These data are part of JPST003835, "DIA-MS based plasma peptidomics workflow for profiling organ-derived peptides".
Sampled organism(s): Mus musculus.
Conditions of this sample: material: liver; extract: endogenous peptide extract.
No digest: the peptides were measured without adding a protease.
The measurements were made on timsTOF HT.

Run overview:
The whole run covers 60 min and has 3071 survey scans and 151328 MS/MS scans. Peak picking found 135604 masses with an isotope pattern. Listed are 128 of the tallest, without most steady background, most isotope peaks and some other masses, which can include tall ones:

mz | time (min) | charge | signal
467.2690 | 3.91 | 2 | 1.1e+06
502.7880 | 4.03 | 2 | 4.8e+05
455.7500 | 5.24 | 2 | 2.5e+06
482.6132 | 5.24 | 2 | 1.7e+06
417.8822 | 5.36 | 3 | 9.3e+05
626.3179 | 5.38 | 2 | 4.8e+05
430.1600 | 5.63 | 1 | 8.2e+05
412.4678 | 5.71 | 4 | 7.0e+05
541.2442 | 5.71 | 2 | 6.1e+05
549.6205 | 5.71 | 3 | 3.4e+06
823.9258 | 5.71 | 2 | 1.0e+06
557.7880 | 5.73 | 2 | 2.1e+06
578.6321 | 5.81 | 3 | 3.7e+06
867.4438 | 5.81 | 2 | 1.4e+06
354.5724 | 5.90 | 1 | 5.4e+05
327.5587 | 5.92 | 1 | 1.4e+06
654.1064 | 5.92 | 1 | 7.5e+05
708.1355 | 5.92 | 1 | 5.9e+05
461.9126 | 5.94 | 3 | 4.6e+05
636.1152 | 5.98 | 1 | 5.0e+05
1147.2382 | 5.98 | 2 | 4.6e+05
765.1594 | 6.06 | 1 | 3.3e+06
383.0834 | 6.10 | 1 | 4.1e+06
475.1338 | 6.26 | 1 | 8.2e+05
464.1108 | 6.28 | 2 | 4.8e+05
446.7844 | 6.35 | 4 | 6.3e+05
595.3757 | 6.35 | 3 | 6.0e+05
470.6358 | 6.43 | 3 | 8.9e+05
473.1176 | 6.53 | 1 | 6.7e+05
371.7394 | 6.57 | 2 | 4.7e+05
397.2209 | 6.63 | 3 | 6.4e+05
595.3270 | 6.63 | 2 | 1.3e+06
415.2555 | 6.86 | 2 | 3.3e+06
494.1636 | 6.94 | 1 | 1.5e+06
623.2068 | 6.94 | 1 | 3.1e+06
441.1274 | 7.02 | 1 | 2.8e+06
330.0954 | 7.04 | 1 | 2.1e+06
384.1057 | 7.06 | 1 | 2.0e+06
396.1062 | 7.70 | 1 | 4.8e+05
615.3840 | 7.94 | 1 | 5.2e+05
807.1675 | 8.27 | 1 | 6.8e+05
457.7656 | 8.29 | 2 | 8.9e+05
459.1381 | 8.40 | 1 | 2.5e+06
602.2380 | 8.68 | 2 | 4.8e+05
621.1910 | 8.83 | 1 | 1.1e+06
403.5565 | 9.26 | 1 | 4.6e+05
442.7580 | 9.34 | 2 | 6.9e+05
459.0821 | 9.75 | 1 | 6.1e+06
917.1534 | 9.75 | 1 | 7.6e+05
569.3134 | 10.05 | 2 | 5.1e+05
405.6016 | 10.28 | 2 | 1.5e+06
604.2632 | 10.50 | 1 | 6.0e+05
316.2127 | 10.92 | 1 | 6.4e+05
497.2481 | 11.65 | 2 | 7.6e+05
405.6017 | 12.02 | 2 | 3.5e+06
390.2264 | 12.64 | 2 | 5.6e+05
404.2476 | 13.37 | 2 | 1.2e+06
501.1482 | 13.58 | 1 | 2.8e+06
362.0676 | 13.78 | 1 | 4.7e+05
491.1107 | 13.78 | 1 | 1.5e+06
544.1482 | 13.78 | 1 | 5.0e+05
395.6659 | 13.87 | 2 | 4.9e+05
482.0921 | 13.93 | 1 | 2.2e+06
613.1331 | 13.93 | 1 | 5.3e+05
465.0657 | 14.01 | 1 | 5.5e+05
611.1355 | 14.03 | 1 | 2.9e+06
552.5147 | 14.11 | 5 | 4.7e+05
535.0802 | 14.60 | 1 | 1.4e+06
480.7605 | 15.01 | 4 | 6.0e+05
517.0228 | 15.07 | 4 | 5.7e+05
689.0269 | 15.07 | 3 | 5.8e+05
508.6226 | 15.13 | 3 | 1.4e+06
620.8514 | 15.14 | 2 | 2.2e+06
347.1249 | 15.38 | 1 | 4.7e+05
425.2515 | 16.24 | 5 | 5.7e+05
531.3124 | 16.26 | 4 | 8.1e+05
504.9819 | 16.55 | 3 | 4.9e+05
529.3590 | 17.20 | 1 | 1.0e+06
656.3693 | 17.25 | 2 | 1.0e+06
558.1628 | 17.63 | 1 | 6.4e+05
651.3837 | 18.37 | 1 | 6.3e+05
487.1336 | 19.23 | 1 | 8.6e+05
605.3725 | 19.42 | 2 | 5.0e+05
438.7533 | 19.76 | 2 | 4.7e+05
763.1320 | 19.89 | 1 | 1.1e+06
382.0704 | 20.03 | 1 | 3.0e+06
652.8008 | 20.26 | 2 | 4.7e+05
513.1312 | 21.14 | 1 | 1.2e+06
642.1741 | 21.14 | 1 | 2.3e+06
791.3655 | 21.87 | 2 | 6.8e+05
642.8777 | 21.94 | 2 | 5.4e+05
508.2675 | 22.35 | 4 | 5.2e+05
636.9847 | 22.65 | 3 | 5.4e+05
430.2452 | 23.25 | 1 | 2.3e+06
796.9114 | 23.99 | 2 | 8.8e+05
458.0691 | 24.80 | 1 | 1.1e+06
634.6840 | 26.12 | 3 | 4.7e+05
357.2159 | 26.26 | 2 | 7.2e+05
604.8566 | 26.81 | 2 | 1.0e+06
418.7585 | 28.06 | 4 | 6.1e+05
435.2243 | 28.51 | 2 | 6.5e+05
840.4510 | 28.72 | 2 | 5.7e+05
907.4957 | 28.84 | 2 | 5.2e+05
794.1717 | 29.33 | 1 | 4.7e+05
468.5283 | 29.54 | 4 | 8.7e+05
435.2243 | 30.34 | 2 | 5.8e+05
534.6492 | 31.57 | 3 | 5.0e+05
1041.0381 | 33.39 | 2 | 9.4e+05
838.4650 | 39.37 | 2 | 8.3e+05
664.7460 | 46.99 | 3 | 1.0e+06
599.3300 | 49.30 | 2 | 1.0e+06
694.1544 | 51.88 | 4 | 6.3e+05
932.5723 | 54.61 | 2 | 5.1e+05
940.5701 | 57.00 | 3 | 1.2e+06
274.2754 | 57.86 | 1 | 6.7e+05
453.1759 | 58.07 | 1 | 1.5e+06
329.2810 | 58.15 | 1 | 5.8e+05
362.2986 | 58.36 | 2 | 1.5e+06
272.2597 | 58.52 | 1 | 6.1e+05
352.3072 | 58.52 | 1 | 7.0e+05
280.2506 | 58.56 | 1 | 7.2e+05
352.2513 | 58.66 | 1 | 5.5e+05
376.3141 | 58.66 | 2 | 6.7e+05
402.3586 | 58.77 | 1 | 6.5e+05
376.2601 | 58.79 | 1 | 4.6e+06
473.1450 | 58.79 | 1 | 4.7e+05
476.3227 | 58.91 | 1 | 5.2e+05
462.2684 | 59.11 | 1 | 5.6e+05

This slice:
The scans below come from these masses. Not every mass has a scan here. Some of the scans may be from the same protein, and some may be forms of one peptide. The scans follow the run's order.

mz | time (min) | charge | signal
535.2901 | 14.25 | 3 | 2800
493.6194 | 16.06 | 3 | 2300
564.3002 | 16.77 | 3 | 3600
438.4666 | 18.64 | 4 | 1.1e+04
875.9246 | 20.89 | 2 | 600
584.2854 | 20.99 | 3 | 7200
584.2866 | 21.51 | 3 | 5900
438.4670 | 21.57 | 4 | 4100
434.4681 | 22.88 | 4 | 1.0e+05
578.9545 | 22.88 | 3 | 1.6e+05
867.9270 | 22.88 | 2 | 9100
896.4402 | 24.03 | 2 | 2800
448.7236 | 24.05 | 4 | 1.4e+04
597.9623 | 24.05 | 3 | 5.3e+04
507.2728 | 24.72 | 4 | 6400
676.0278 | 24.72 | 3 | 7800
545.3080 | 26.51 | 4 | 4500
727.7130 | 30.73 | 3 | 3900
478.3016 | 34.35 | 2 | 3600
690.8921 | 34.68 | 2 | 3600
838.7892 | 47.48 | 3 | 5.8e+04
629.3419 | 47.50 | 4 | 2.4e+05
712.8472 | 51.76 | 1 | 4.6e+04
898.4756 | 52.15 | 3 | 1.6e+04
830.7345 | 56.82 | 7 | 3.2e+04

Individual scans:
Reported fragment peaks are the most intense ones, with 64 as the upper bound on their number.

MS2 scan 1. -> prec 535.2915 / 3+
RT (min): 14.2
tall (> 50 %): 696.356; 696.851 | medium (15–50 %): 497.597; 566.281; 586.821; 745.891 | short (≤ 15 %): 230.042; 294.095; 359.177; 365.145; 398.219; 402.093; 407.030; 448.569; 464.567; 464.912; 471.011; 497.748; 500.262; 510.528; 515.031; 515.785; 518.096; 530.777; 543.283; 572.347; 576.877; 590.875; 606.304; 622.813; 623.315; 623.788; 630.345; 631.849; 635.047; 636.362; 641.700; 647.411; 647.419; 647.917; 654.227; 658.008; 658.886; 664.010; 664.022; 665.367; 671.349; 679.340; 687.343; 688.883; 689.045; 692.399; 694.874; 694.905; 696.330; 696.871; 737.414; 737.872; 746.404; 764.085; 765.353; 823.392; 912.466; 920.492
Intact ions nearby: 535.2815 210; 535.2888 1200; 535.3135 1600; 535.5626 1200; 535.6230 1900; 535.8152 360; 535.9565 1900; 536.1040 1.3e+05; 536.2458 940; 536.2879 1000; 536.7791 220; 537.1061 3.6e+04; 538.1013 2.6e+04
Explained peaks: y6-H2O^2 (359.18) | internal-FLH (398.22) | y12^3 (497.60) | y8^2 (497.75) | y9^2 (566.28) | y5 (606.30) | y10^2 (622.81) | y10^2 isotope (623.32) | y11-H2O^2 (687.34) | b11^2 (692.40) | y11^2 (696.36) | y12^2 (745.89)
What it could be:
- IVFLHMKEKEKSD, secure, 99%

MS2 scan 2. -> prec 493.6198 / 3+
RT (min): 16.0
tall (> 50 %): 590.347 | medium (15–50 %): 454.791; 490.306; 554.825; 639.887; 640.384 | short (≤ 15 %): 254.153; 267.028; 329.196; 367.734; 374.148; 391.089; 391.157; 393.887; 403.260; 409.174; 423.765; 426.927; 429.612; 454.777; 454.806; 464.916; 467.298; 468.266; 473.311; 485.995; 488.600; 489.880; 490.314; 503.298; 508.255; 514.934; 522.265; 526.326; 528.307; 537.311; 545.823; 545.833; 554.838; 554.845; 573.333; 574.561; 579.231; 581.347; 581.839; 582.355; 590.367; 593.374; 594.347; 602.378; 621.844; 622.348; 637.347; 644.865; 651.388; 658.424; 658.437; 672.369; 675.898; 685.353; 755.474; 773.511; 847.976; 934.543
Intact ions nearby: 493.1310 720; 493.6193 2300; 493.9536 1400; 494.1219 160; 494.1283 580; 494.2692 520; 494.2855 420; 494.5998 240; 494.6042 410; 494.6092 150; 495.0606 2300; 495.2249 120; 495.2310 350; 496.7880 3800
Explained peaks: y12^3 (426.93) | y8^2 (454.79) | y4 (473.31) | y9^2 (490.31) | y10-H2O^2 (545.82) | y10^2 (554.83) | y11-H2O^2 (581.35) | y11-NH3^2 (581.84) | y11^2 (590.35) | y12^2 (639.89) | y12^2 isotope (640.38) | y6 (658.42)
What it could be:
- EAVAEAHLGKLNVK, secure, 99%

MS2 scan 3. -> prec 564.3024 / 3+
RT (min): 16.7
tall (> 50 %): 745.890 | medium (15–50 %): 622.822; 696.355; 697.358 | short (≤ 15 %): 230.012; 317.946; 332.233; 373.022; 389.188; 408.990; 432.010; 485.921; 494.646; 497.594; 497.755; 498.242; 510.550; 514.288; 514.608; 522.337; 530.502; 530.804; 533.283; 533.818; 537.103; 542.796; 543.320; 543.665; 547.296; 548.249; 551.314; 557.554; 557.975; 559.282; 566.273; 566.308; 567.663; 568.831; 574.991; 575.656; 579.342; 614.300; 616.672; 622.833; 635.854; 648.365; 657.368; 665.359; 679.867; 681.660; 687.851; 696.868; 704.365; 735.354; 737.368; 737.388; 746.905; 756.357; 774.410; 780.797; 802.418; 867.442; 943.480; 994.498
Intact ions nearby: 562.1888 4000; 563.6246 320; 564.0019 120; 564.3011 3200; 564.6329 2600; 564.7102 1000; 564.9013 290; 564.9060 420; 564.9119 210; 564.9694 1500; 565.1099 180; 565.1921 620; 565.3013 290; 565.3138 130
Relative to scan 1, the neutral mass is about 87.03 Da heavier. The peaks in common include scan 1's y8^2, y9^2, y10^2, y11^2, y12^2 and y12^3.
Explained peaks: internal-MKE (389.19) | y12^3 (497.59) | y8^2 (497.76) | y9^2 (566.27) | y10-NH3^2 (614.30) | y10^2 (622.82) | y11-NH3^2 (687.85) | y11^2 (696.36) | y6 (735.35) | y12-NH3^2 (737.37) | y12^2 (745.89) | y13^2 (802.42) | y8 (994.50)
What it could be:
- SIVFLHMKEKEKSD, secure, 99%

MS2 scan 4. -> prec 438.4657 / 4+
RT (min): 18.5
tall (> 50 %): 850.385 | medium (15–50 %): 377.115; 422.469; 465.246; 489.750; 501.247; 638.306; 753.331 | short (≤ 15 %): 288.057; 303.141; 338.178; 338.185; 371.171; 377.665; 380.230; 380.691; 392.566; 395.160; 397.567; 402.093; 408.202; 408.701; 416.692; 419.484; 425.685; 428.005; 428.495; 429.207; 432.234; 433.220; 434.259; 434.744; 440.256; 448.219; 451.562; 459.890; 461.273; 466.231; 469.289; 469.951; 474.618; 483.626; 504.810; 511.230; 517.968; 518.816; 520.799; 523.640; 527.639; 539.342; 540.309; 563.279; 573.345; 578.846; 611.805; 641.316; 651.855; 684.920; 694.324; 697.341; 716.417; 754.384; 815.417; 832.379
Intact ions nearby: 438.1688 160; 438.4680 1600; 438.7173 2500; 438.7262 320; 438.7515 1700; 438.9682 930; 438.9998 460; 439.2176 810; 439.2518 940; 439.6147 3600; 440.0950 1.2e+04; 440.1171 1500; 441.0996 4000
Explained peaks: y2 (338.19) | y9^3 (408.20) | y6-H2O^2 (416.69) | parent-CH4SO^4 (422.47) | b5-CH4SO (465.25) | y7^2 (489.75) | y3 (501.25) | b5-H2O (511.23) | y8^2 (563.28) | y9^2 (611.81) | y4 (638.31) | y11^2 (697.34) | y5 (753.33) | y6-H2O (832.38) | y6 (850.39)
What it could be:
- M(+15.99)PINGPFKPDHYRY, secure, 99%

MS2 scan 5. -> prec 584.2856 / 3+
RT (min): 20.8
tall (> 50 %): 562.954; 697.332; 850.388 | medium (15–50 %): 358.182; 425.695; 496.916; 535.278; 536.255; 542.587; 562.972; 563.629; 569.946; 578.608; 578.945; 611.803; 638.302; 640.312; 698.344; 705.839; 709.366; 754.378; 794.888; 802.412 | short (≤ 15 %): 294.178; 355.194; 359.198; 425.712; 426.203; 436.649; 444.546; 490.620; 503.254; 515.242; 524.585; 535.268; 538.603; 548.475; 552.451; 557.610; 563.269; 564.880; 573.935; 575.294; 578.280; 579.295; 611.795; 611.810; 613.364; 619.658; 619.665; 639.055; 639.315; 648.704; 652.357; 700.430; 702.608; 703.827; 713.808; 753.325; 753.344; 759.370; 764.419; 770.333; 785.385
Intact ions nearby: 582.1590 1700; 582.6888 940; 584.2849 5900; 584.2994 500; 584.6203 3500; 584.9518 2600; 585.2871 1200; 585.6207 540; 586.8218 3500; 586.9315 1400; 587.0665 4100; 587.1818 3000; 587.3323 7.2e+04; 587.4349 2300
The same neutral mass as scan 4, at another charge, but 2 min later. Recurring here: that scan's y4, y5, y6, y8^2, y9^2 and y11^2.
Explained peaks: b3-CH4SO (294.18) | b3 (358.18) | y6^2 (425.70) | y13^3 (535.27) | y8^2 (563.27) | parent-H2O^3 (578.28) | parent-NH3^3 (578.61) | parent-NH3^3 isotope (578.95) | y9^2 (611.80) | y4 (638.30) | y10^2 (640.31) | y11^2 (697.33) | b7-CH4SO (709.37) | y5 (753.33) | b13^2 (785.39) | y13^2 (802.41) | y6 (850.39)
What it could be:
- M(+15.99)PINGPFKPDHYRY, secure, 99%

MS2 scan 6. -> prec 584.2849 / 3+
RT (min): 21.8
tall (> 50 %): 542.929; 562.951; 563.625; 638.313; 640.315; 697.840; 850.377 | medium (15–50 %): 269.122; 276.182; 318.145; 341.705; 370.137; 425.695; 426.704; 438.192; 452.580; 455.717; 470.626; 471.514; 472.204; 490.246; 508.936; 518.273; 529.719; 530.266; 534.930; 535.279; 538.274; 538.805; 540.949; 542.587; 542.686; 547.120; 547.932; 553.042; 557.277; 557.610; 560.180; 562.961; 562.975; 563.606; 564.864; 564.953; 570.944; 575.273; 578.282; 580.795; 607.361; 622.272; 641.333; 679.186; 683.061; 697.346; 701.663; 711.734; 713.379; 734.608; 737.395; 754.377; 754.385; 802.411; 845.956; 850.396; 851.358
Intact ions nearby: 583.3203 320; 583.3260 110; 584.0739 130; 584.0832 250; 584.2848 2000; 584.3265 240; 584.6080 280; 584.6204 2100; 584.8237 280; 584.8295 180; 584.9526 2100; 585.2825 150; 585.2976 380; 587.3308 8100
The same neutral mass as scan 4, at another charge, but 3 min later. Recurring here: scan 4's y4, y6 and y11^2.
Explained peaks: y6^2 (425.70) | y13^3 (535.28) | b10^2 (557.28) | parent-CH4SO^3 (562.95) | parent-H2O^3 (578.28) | y4 (638.31) | y10^2 (640.32) | y11^2 (697.35) | y13^2 (802.41) | y6 (850.38)
What it could be:
- M(+15.99)PINGPFKPDHYRY, probable, 90%

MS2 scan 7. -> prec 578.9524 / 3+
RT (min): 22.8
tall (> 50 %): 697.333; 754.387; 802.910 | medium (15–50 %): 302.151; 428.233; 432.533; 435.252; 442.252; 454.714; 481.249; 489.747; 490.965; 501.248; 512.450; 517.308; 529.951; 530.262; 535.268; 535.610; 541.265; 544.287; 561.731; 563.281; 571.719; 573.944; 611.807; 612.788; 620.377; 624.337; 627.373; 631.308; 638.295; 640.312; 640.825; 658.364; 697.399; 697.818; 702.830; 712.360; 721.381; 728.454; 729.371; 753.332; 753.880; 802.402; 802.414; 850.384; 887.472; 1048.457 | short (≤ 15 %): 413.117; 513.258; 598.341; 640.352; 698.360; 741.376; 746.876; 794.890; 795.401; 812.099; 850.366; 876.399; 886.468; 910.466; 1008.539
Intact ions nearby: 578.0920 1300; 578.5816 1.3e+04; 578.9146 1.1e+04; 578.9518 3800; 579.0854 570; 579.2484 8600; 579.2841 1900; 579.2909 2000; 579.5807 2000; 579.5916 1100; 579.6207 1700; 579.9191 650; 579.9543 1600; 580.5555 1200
Compared with scan 6, the neutral mass is about 16.00 Da lighter. The peaks in common include scan 6's y6, y10^2, y11^2 and y13^2.
Explained peaks: internal-GPF (302.15) | y7^2 (489.75) | y3 (501.25) | b5 (513.26) | y8^2 (563.28) | y9^2 (611.81) | y10-H2O^2 (631.31) | y4 (638.30) | y10^2 (640.31) | y11^2 (697.33) | y5 (753.33) | y12^2 (753.88) | y12^2 isotope (754.39) | y13^2 (802.40) | y6 (850.38)
What it could be:
- MPINGPFKPDHYRY, secure, 99%

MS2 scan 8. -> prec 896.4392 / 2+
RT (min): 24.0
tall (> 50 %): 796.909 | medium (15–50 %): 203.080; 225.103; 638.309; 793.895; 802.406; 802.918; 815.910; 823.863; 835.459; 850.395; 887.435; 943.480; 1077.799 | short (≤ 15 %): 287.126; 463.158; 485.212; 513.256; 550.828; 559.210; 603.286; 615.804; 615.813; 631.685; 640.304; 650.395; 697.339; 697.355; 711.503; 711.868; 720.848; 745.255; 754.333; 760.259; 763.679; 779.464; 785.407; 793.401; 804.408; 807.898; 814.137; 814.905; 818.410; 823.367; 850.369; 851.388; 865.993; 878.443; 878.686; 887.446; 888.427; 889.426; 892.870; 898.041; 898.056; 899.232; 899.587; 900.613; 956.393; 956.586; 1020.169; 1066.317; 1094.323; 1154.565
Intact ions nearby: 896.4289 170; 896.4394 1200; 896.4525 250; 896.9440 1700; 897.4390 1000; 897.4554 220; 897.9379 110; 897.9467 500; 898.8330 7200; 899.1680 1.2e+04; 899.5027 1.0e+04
Against scan 7, the neutral mass is about 57.03 Da heavier. Recurring here: scan 7's y4, y6, y10^2, y11^2 and y13^2.
Explained peaks: b5 (513.26) | y9-NH3^2 (603.29) | y4 (638.31) | y10^2 (640.30) | y11^2 (697.34) | y13-H2O^2 (793.40) | y13-NH3^2 (793.90) | b14-H2O^2 (796.91) | y13^2 (802.41) | y6 (850.40) | parent-H2O^2 (887.44) | b11 (1154.57)
What it could be:
- GMPINGPFKPDHYRY, probable, 90%

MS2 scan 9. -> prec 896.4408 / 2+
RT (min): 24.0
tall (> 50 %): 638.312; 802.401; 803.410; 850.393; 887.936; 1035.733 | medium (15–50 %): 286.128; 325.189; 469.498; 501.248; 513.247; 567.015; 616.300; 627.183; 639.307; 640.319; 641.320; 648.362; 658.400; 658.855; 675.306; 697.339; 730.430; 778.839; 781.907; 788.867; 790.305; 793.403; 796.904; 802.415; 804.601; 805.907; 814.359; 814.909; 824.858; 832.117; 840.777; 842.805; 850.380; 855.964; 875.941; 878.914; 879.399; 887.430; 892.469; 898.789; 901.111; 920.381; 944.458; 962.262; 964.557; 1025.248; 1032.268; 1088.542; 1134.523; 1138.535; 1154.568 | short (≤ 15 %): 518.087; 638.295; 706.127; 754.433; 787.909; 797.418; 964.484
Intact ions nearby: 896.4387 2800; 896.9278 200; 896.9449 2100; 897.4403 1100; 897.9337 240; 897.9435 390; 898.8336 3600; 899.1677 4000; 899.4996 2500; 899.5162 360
Same precursor as scan 8 and at about the same time. Shared peaks include that scan's b5, b11, y4, y6, y10^2, y11^2 and y13^2.
Explained peaks: internal-PIN (325.19) | y3 (501.25) | b5 (513.25) | y4 (638.31) | y10^2 (640.32) | y11^2 (697.34) | y13-H2O^2 (793.40) | b14-H2O^2 (796.90) | y13^2 (802.40) | b14^2 (805.91) | y6 (850.38) | parent-H2O^2 (887.43) | parent-NH3^2 (887.94) | b11 (1154.57)
What it could be:
- GMPINGPFKPDHYRY, secure, 99%

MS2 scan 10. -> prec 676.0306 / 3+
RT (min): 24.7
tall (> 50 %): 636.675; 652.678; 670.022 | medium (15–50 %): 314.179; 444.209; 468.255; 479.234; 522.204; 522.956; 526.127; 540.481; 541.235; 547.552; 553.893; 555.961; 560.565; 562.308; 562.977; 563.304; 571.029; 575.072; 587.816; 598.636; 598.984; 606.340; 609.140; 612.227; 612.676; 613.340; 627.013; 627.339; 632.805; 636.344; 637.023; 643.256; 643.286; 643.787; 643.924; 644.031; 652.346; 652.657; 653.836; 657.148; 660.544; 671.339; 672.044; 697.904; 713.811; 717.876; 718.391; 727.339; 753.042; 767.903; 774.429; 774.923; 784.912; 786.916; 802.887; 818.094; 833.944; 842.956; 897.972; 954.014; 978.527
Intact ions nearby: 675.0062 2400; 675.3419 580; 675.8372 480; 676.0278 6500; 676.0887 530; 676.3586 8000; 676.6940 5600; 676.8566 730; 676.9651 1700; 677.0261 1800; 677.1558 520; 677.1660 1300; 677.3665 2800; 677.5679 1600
Explained peaks: b6 (479.23) | y17^3 (652.35) | y10^2 (653.84) | parent-H2O^3 (670.02) | y11^2 (717.88) | y12^2 (774.43) | b14^2 (784.91) | y13-H2O^2 (833.94) | y13^2 (842.96) | b17^2 (954.01)
What it could be:
- AGGGVHIQPRYREFPQLT, probable, 90%

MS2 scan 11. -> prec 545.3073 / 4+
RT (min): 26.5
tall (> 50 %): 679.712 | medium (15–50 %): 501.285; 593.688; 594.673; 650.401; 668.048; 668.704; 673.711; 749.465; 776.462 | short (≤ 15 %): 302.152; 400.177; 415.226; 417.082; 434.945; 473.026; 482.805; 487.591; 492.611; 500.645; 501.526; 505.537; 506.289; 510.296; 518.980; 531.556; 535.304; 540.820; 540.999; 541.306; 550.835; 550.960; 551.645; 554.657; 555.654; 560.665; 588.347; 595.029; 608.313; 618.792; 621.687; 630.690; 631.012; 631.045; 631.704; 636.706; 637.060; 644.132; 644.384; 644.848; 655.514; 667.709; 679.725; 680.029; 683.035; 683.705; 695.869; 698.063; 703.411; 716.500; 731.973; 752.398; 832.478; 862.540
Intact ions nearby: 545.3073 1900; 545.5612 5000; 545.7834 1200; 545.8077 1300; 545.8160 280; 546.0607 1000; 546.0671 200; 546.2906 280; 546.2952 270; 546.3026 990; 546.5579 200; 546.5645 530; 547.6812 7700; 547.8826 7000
Explained peaks: b3 (400.18) | y9^2 (550.84) | y14^3 (560.67) | y15^3 (593.69) | b10^2 (608.31) | y16^3 (636.71) | y5 (650.40) | y17^3 (679.71) | y12-H2O^2 (703.41) | y6 (749.47) | y13^2 (776.46)
What it could be:
- (+42.01)-VEEVQKHSVHTLVFRSLK, secure, 99%

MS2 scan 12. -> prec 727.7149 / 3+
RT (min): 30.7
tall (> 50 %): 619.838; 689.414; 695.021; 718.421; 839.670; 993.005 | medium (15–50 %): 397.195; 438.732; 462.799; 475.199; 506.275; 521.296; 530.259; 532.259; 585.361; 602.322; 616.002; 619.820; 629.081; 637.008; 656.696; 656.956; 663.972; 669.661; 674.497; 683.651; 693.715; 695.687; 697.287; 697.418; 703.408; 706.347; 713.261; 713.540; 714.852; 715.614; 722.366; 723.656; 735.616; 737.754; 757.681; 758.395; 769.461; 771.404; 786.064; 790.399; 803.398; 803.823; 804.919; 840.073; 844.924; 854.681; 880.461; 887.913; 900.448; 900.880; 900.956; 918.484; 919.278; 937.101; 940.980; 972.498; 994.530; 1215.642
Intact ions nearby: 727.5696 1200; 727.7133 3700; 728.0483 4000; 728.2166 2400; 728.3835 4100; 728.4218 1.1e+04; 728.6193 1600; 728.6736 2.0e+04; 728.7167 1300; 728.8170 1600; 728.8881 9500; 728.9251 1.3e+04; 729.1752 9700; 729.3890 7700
Explained peaks: b12^2 (619.84) | y16^2 (900.96) | y18^2 (993.01)
What it could be:
- VPAINVNDSVTKSKFDNLYG, uncertain, 60%

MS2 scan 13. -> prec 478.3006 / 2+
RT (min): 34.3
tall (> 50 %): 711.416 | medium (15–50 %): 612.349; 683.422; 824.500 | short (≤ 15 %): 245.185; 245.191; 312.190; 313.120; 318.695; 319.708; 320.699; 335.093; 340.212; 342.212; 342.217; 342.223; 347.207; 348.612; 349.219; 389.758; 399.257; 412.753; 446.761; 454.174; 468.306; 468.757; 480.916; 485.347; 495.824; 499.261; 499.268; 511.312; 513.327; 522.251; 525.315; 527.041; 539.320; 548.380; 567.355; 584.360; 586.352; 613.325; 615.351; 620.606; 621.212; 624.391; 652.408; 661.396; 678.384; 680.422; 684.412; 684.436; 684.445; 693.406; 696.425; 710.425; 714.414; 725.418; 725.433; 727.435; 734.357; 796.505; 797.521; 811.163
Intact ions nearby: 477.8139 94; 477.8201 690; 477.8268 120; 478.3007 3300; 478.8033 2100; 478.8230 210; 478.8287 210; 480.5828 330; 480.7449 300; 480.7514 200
Explained peaks: y2 (245.19) | b7-H2O^2 (347.21) | b8^2 (412.75) | b5 (499.26) | b6 (612.35) | a7 (683.42) | b7-H2O (693.41) | b7 (711.42) | a8 (796.51) | b8 (824.50)
What it could be:
- SGPRTLVLL, probable, 95%

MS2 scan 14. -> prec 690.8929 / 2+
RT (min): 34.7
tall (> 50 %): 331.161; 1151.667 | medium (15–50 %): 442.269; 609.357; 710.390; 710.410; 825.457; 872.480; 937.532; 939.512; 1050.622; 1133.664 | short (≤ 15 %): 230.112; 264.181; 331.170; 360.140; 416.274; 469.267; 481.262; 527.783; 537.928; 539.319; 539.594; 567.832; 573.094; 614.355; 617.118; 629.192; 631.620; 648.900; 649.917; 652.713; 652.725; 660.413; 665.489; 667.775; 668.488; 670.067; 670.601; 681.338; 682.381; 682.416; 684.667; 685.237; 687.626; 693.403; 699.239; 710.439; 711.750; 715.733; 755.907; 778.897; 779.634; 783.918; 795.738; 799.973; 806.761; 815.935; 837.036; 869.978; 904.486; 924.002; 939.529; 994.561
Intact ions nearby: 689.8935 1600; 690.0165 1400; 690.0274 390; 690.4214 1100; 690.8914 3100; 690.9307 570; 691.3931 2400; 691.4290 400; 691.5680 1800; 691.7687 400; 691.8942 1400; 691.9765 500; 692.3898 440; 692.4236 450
Explained peaks: y2 (230.11) | y3 (331.16) | b4 (442.27) | b9^2 (469.27) | b5 (539.32) | b11-NH3^2 (567.83) | internal-PVADII (609.36) | parent-NH3^2 (682.38) | b9 (937.53) | y9 (939.51) | b10 (1050.62) | b11-H2O (1133.66) | b11 (1151.67)
What it could be:
- DKVVPVADIITPN, probable, 90%

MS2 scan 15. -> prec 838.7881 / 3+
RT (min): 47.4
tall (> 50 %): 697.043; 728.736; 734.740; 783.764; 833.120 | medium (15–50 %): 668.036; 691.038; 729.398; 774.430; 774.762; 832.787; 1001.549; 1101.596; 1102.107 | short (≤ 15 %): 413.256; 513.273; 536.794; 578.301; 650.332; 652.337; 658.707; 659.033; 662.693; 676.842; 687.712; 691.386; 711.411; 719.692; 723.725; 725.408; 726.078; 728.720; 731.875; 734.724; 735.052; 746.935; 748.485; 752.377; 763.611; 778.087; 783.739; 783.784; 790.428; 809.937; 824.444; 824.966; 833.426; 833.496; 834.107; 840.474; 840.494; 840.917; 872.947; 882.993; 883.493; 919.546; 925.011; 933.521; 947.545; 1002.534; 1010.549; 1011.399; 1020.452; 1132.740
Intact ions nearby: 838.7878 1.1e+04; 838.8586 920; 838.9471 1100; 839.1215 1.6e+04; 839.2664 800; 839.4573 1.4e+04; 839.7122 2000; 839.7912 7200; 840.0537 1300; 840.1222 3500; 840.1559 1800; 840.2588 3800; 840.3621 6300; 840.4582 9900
Explained peaks: y4 (513.27) | y5 (650.33) | b7 (711.41) | y12^2 (731.88) | b14^2 (746.94) | b15^2 (824.97) | parent-H2O^3 (832.79) | parent-NH3^3 (833.12) | b18^2 (1001.55) | b20^2 (1101.60) | b20^2 isotope (1102.11)
What it could be:
- SGPRTLVLLDNLNVRDTHSLFF, probable, 90%

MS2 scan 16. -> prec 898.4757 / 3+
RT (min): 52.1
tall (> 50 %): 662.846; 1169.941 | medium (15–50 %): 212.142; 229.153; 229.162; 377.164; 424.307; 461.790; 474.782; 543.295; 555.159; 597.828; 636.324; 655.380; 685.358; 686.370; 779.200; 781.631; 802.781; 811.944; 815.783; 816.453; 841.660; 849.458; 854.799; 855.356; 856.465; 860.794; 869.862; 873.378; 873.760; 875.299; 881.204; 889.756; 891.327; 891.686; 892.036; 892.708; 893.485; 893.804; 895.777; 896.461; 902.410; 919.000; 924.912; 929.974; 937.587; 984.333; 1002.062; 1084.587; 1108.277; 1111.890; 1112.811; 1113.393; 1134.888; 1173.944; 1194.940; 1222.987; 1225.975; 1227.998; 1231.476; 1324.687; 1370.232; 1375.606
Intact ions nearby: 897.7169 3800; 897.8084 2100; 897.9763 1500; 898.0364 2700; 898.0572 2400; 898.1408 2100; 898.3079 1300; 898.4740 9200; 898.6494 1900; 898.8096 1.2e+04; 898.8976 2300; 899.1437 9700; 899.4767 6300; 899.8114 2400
Explained peaks: y3 (377.16) | y11^2 (662.85) | b11^2 (685.36) | b7 (856.47) | b9 (1084.59) | y11 (1324.69)
What it could be:
- ATDWRLILDWVPYINGKFKKDD, uncertain, 60%

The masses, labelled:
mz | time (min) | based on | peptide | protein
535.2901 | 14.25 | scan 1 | IVFLHMKEKEKSD | Ddost
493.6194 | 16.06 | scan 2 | EAVAEAHLGKLNVK | Ahcy
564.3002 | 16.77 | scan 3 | SIVFLHMKEKEKSD | Ddost
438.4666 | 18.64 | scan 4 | M(+15.99)PINGPFKPDHYRY | Ahcy
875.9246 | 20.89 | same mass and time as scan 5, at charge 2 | M(+15.99)PINGPFKPDHYRY | Ahcy
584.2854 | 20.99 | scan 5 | M(+15.99)PINGPFKPDHYRY | Ahcy
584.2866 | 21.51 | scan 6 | M(+15.99)PINGPFKPDHYRY | Ahcy
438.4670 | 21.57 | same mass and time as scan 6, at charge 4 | M(+15.99)PINGPFKPDHYRY | Ahcy
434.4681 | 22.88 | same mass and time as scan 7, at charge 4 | MPINGPFKPDHYRY | Ahcy
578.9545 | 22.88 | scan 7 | MPINGPFKPDHYRY | Ahcy
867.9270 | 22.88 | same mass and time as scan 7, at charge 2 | MPINGPFKPDHYRY | Ahcy
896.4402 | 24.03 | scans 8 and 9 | GMPINGPFKPDHYRY | Ahcy
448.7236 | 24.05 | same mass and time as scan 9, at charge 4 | GMPINGPFKPDHYRY | Ahcy
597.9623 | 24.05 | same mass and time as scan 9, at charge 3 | GMPINGPFKPDHYRY | Ahcy
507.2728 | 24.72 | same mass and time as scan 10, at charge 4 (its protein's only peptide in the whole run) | AGGGVHIQPRYREFPQLT | Ndufb2 (rests on one peptide)
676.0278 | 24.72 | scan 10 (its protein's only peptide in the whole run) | AGGGVHIQPRYREFPQLT | Ndufb2 (rests on one peptide)
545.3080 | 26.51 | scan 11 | (+42.01)-VEEVQKHSVHTLVFRSLK | Plrg1
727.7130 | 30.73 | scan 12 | VPAINVNDSVTKSKFDNLYG (uncertain) | Ahcy, if the peptide is right
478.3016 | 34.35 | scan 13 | SGPRTLVLL | Ddost
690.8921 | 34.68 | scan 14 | DKVVPVADIITPN | Pdxk
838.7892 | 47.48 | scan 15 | SGPRTLVLLDNLNVRDTHSLFF | Ddost
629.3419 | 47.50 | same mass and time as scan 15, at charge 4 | SGPRTLVLLDNLNVRDTHSLFF | Ddost
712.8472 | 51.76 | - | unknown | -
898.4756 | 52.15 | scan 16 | ATDWRLILDWVPYINGKFKKDD (uncertain) | Uqcr11, if the peptide is right
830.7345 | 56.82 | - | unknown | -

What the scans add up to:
- Scans 1, 3, 13 and 15: 4 peptides of Dolichyl-diphosphooligosaccharide--protein glycosyltransferase 48 kDa subunit (Ddost, O54734). These scans cover residues 28-49 and 428-441 of its 441 residues.
- Scans 2, 4, 5, 6, 7, 8 and 9: 3 peptides of Adenosylhomocysteinase (Ahcy, P50247). These scans cover residues 392-405 and 418-432 of its 432 residues. Scan 12 may belong here too.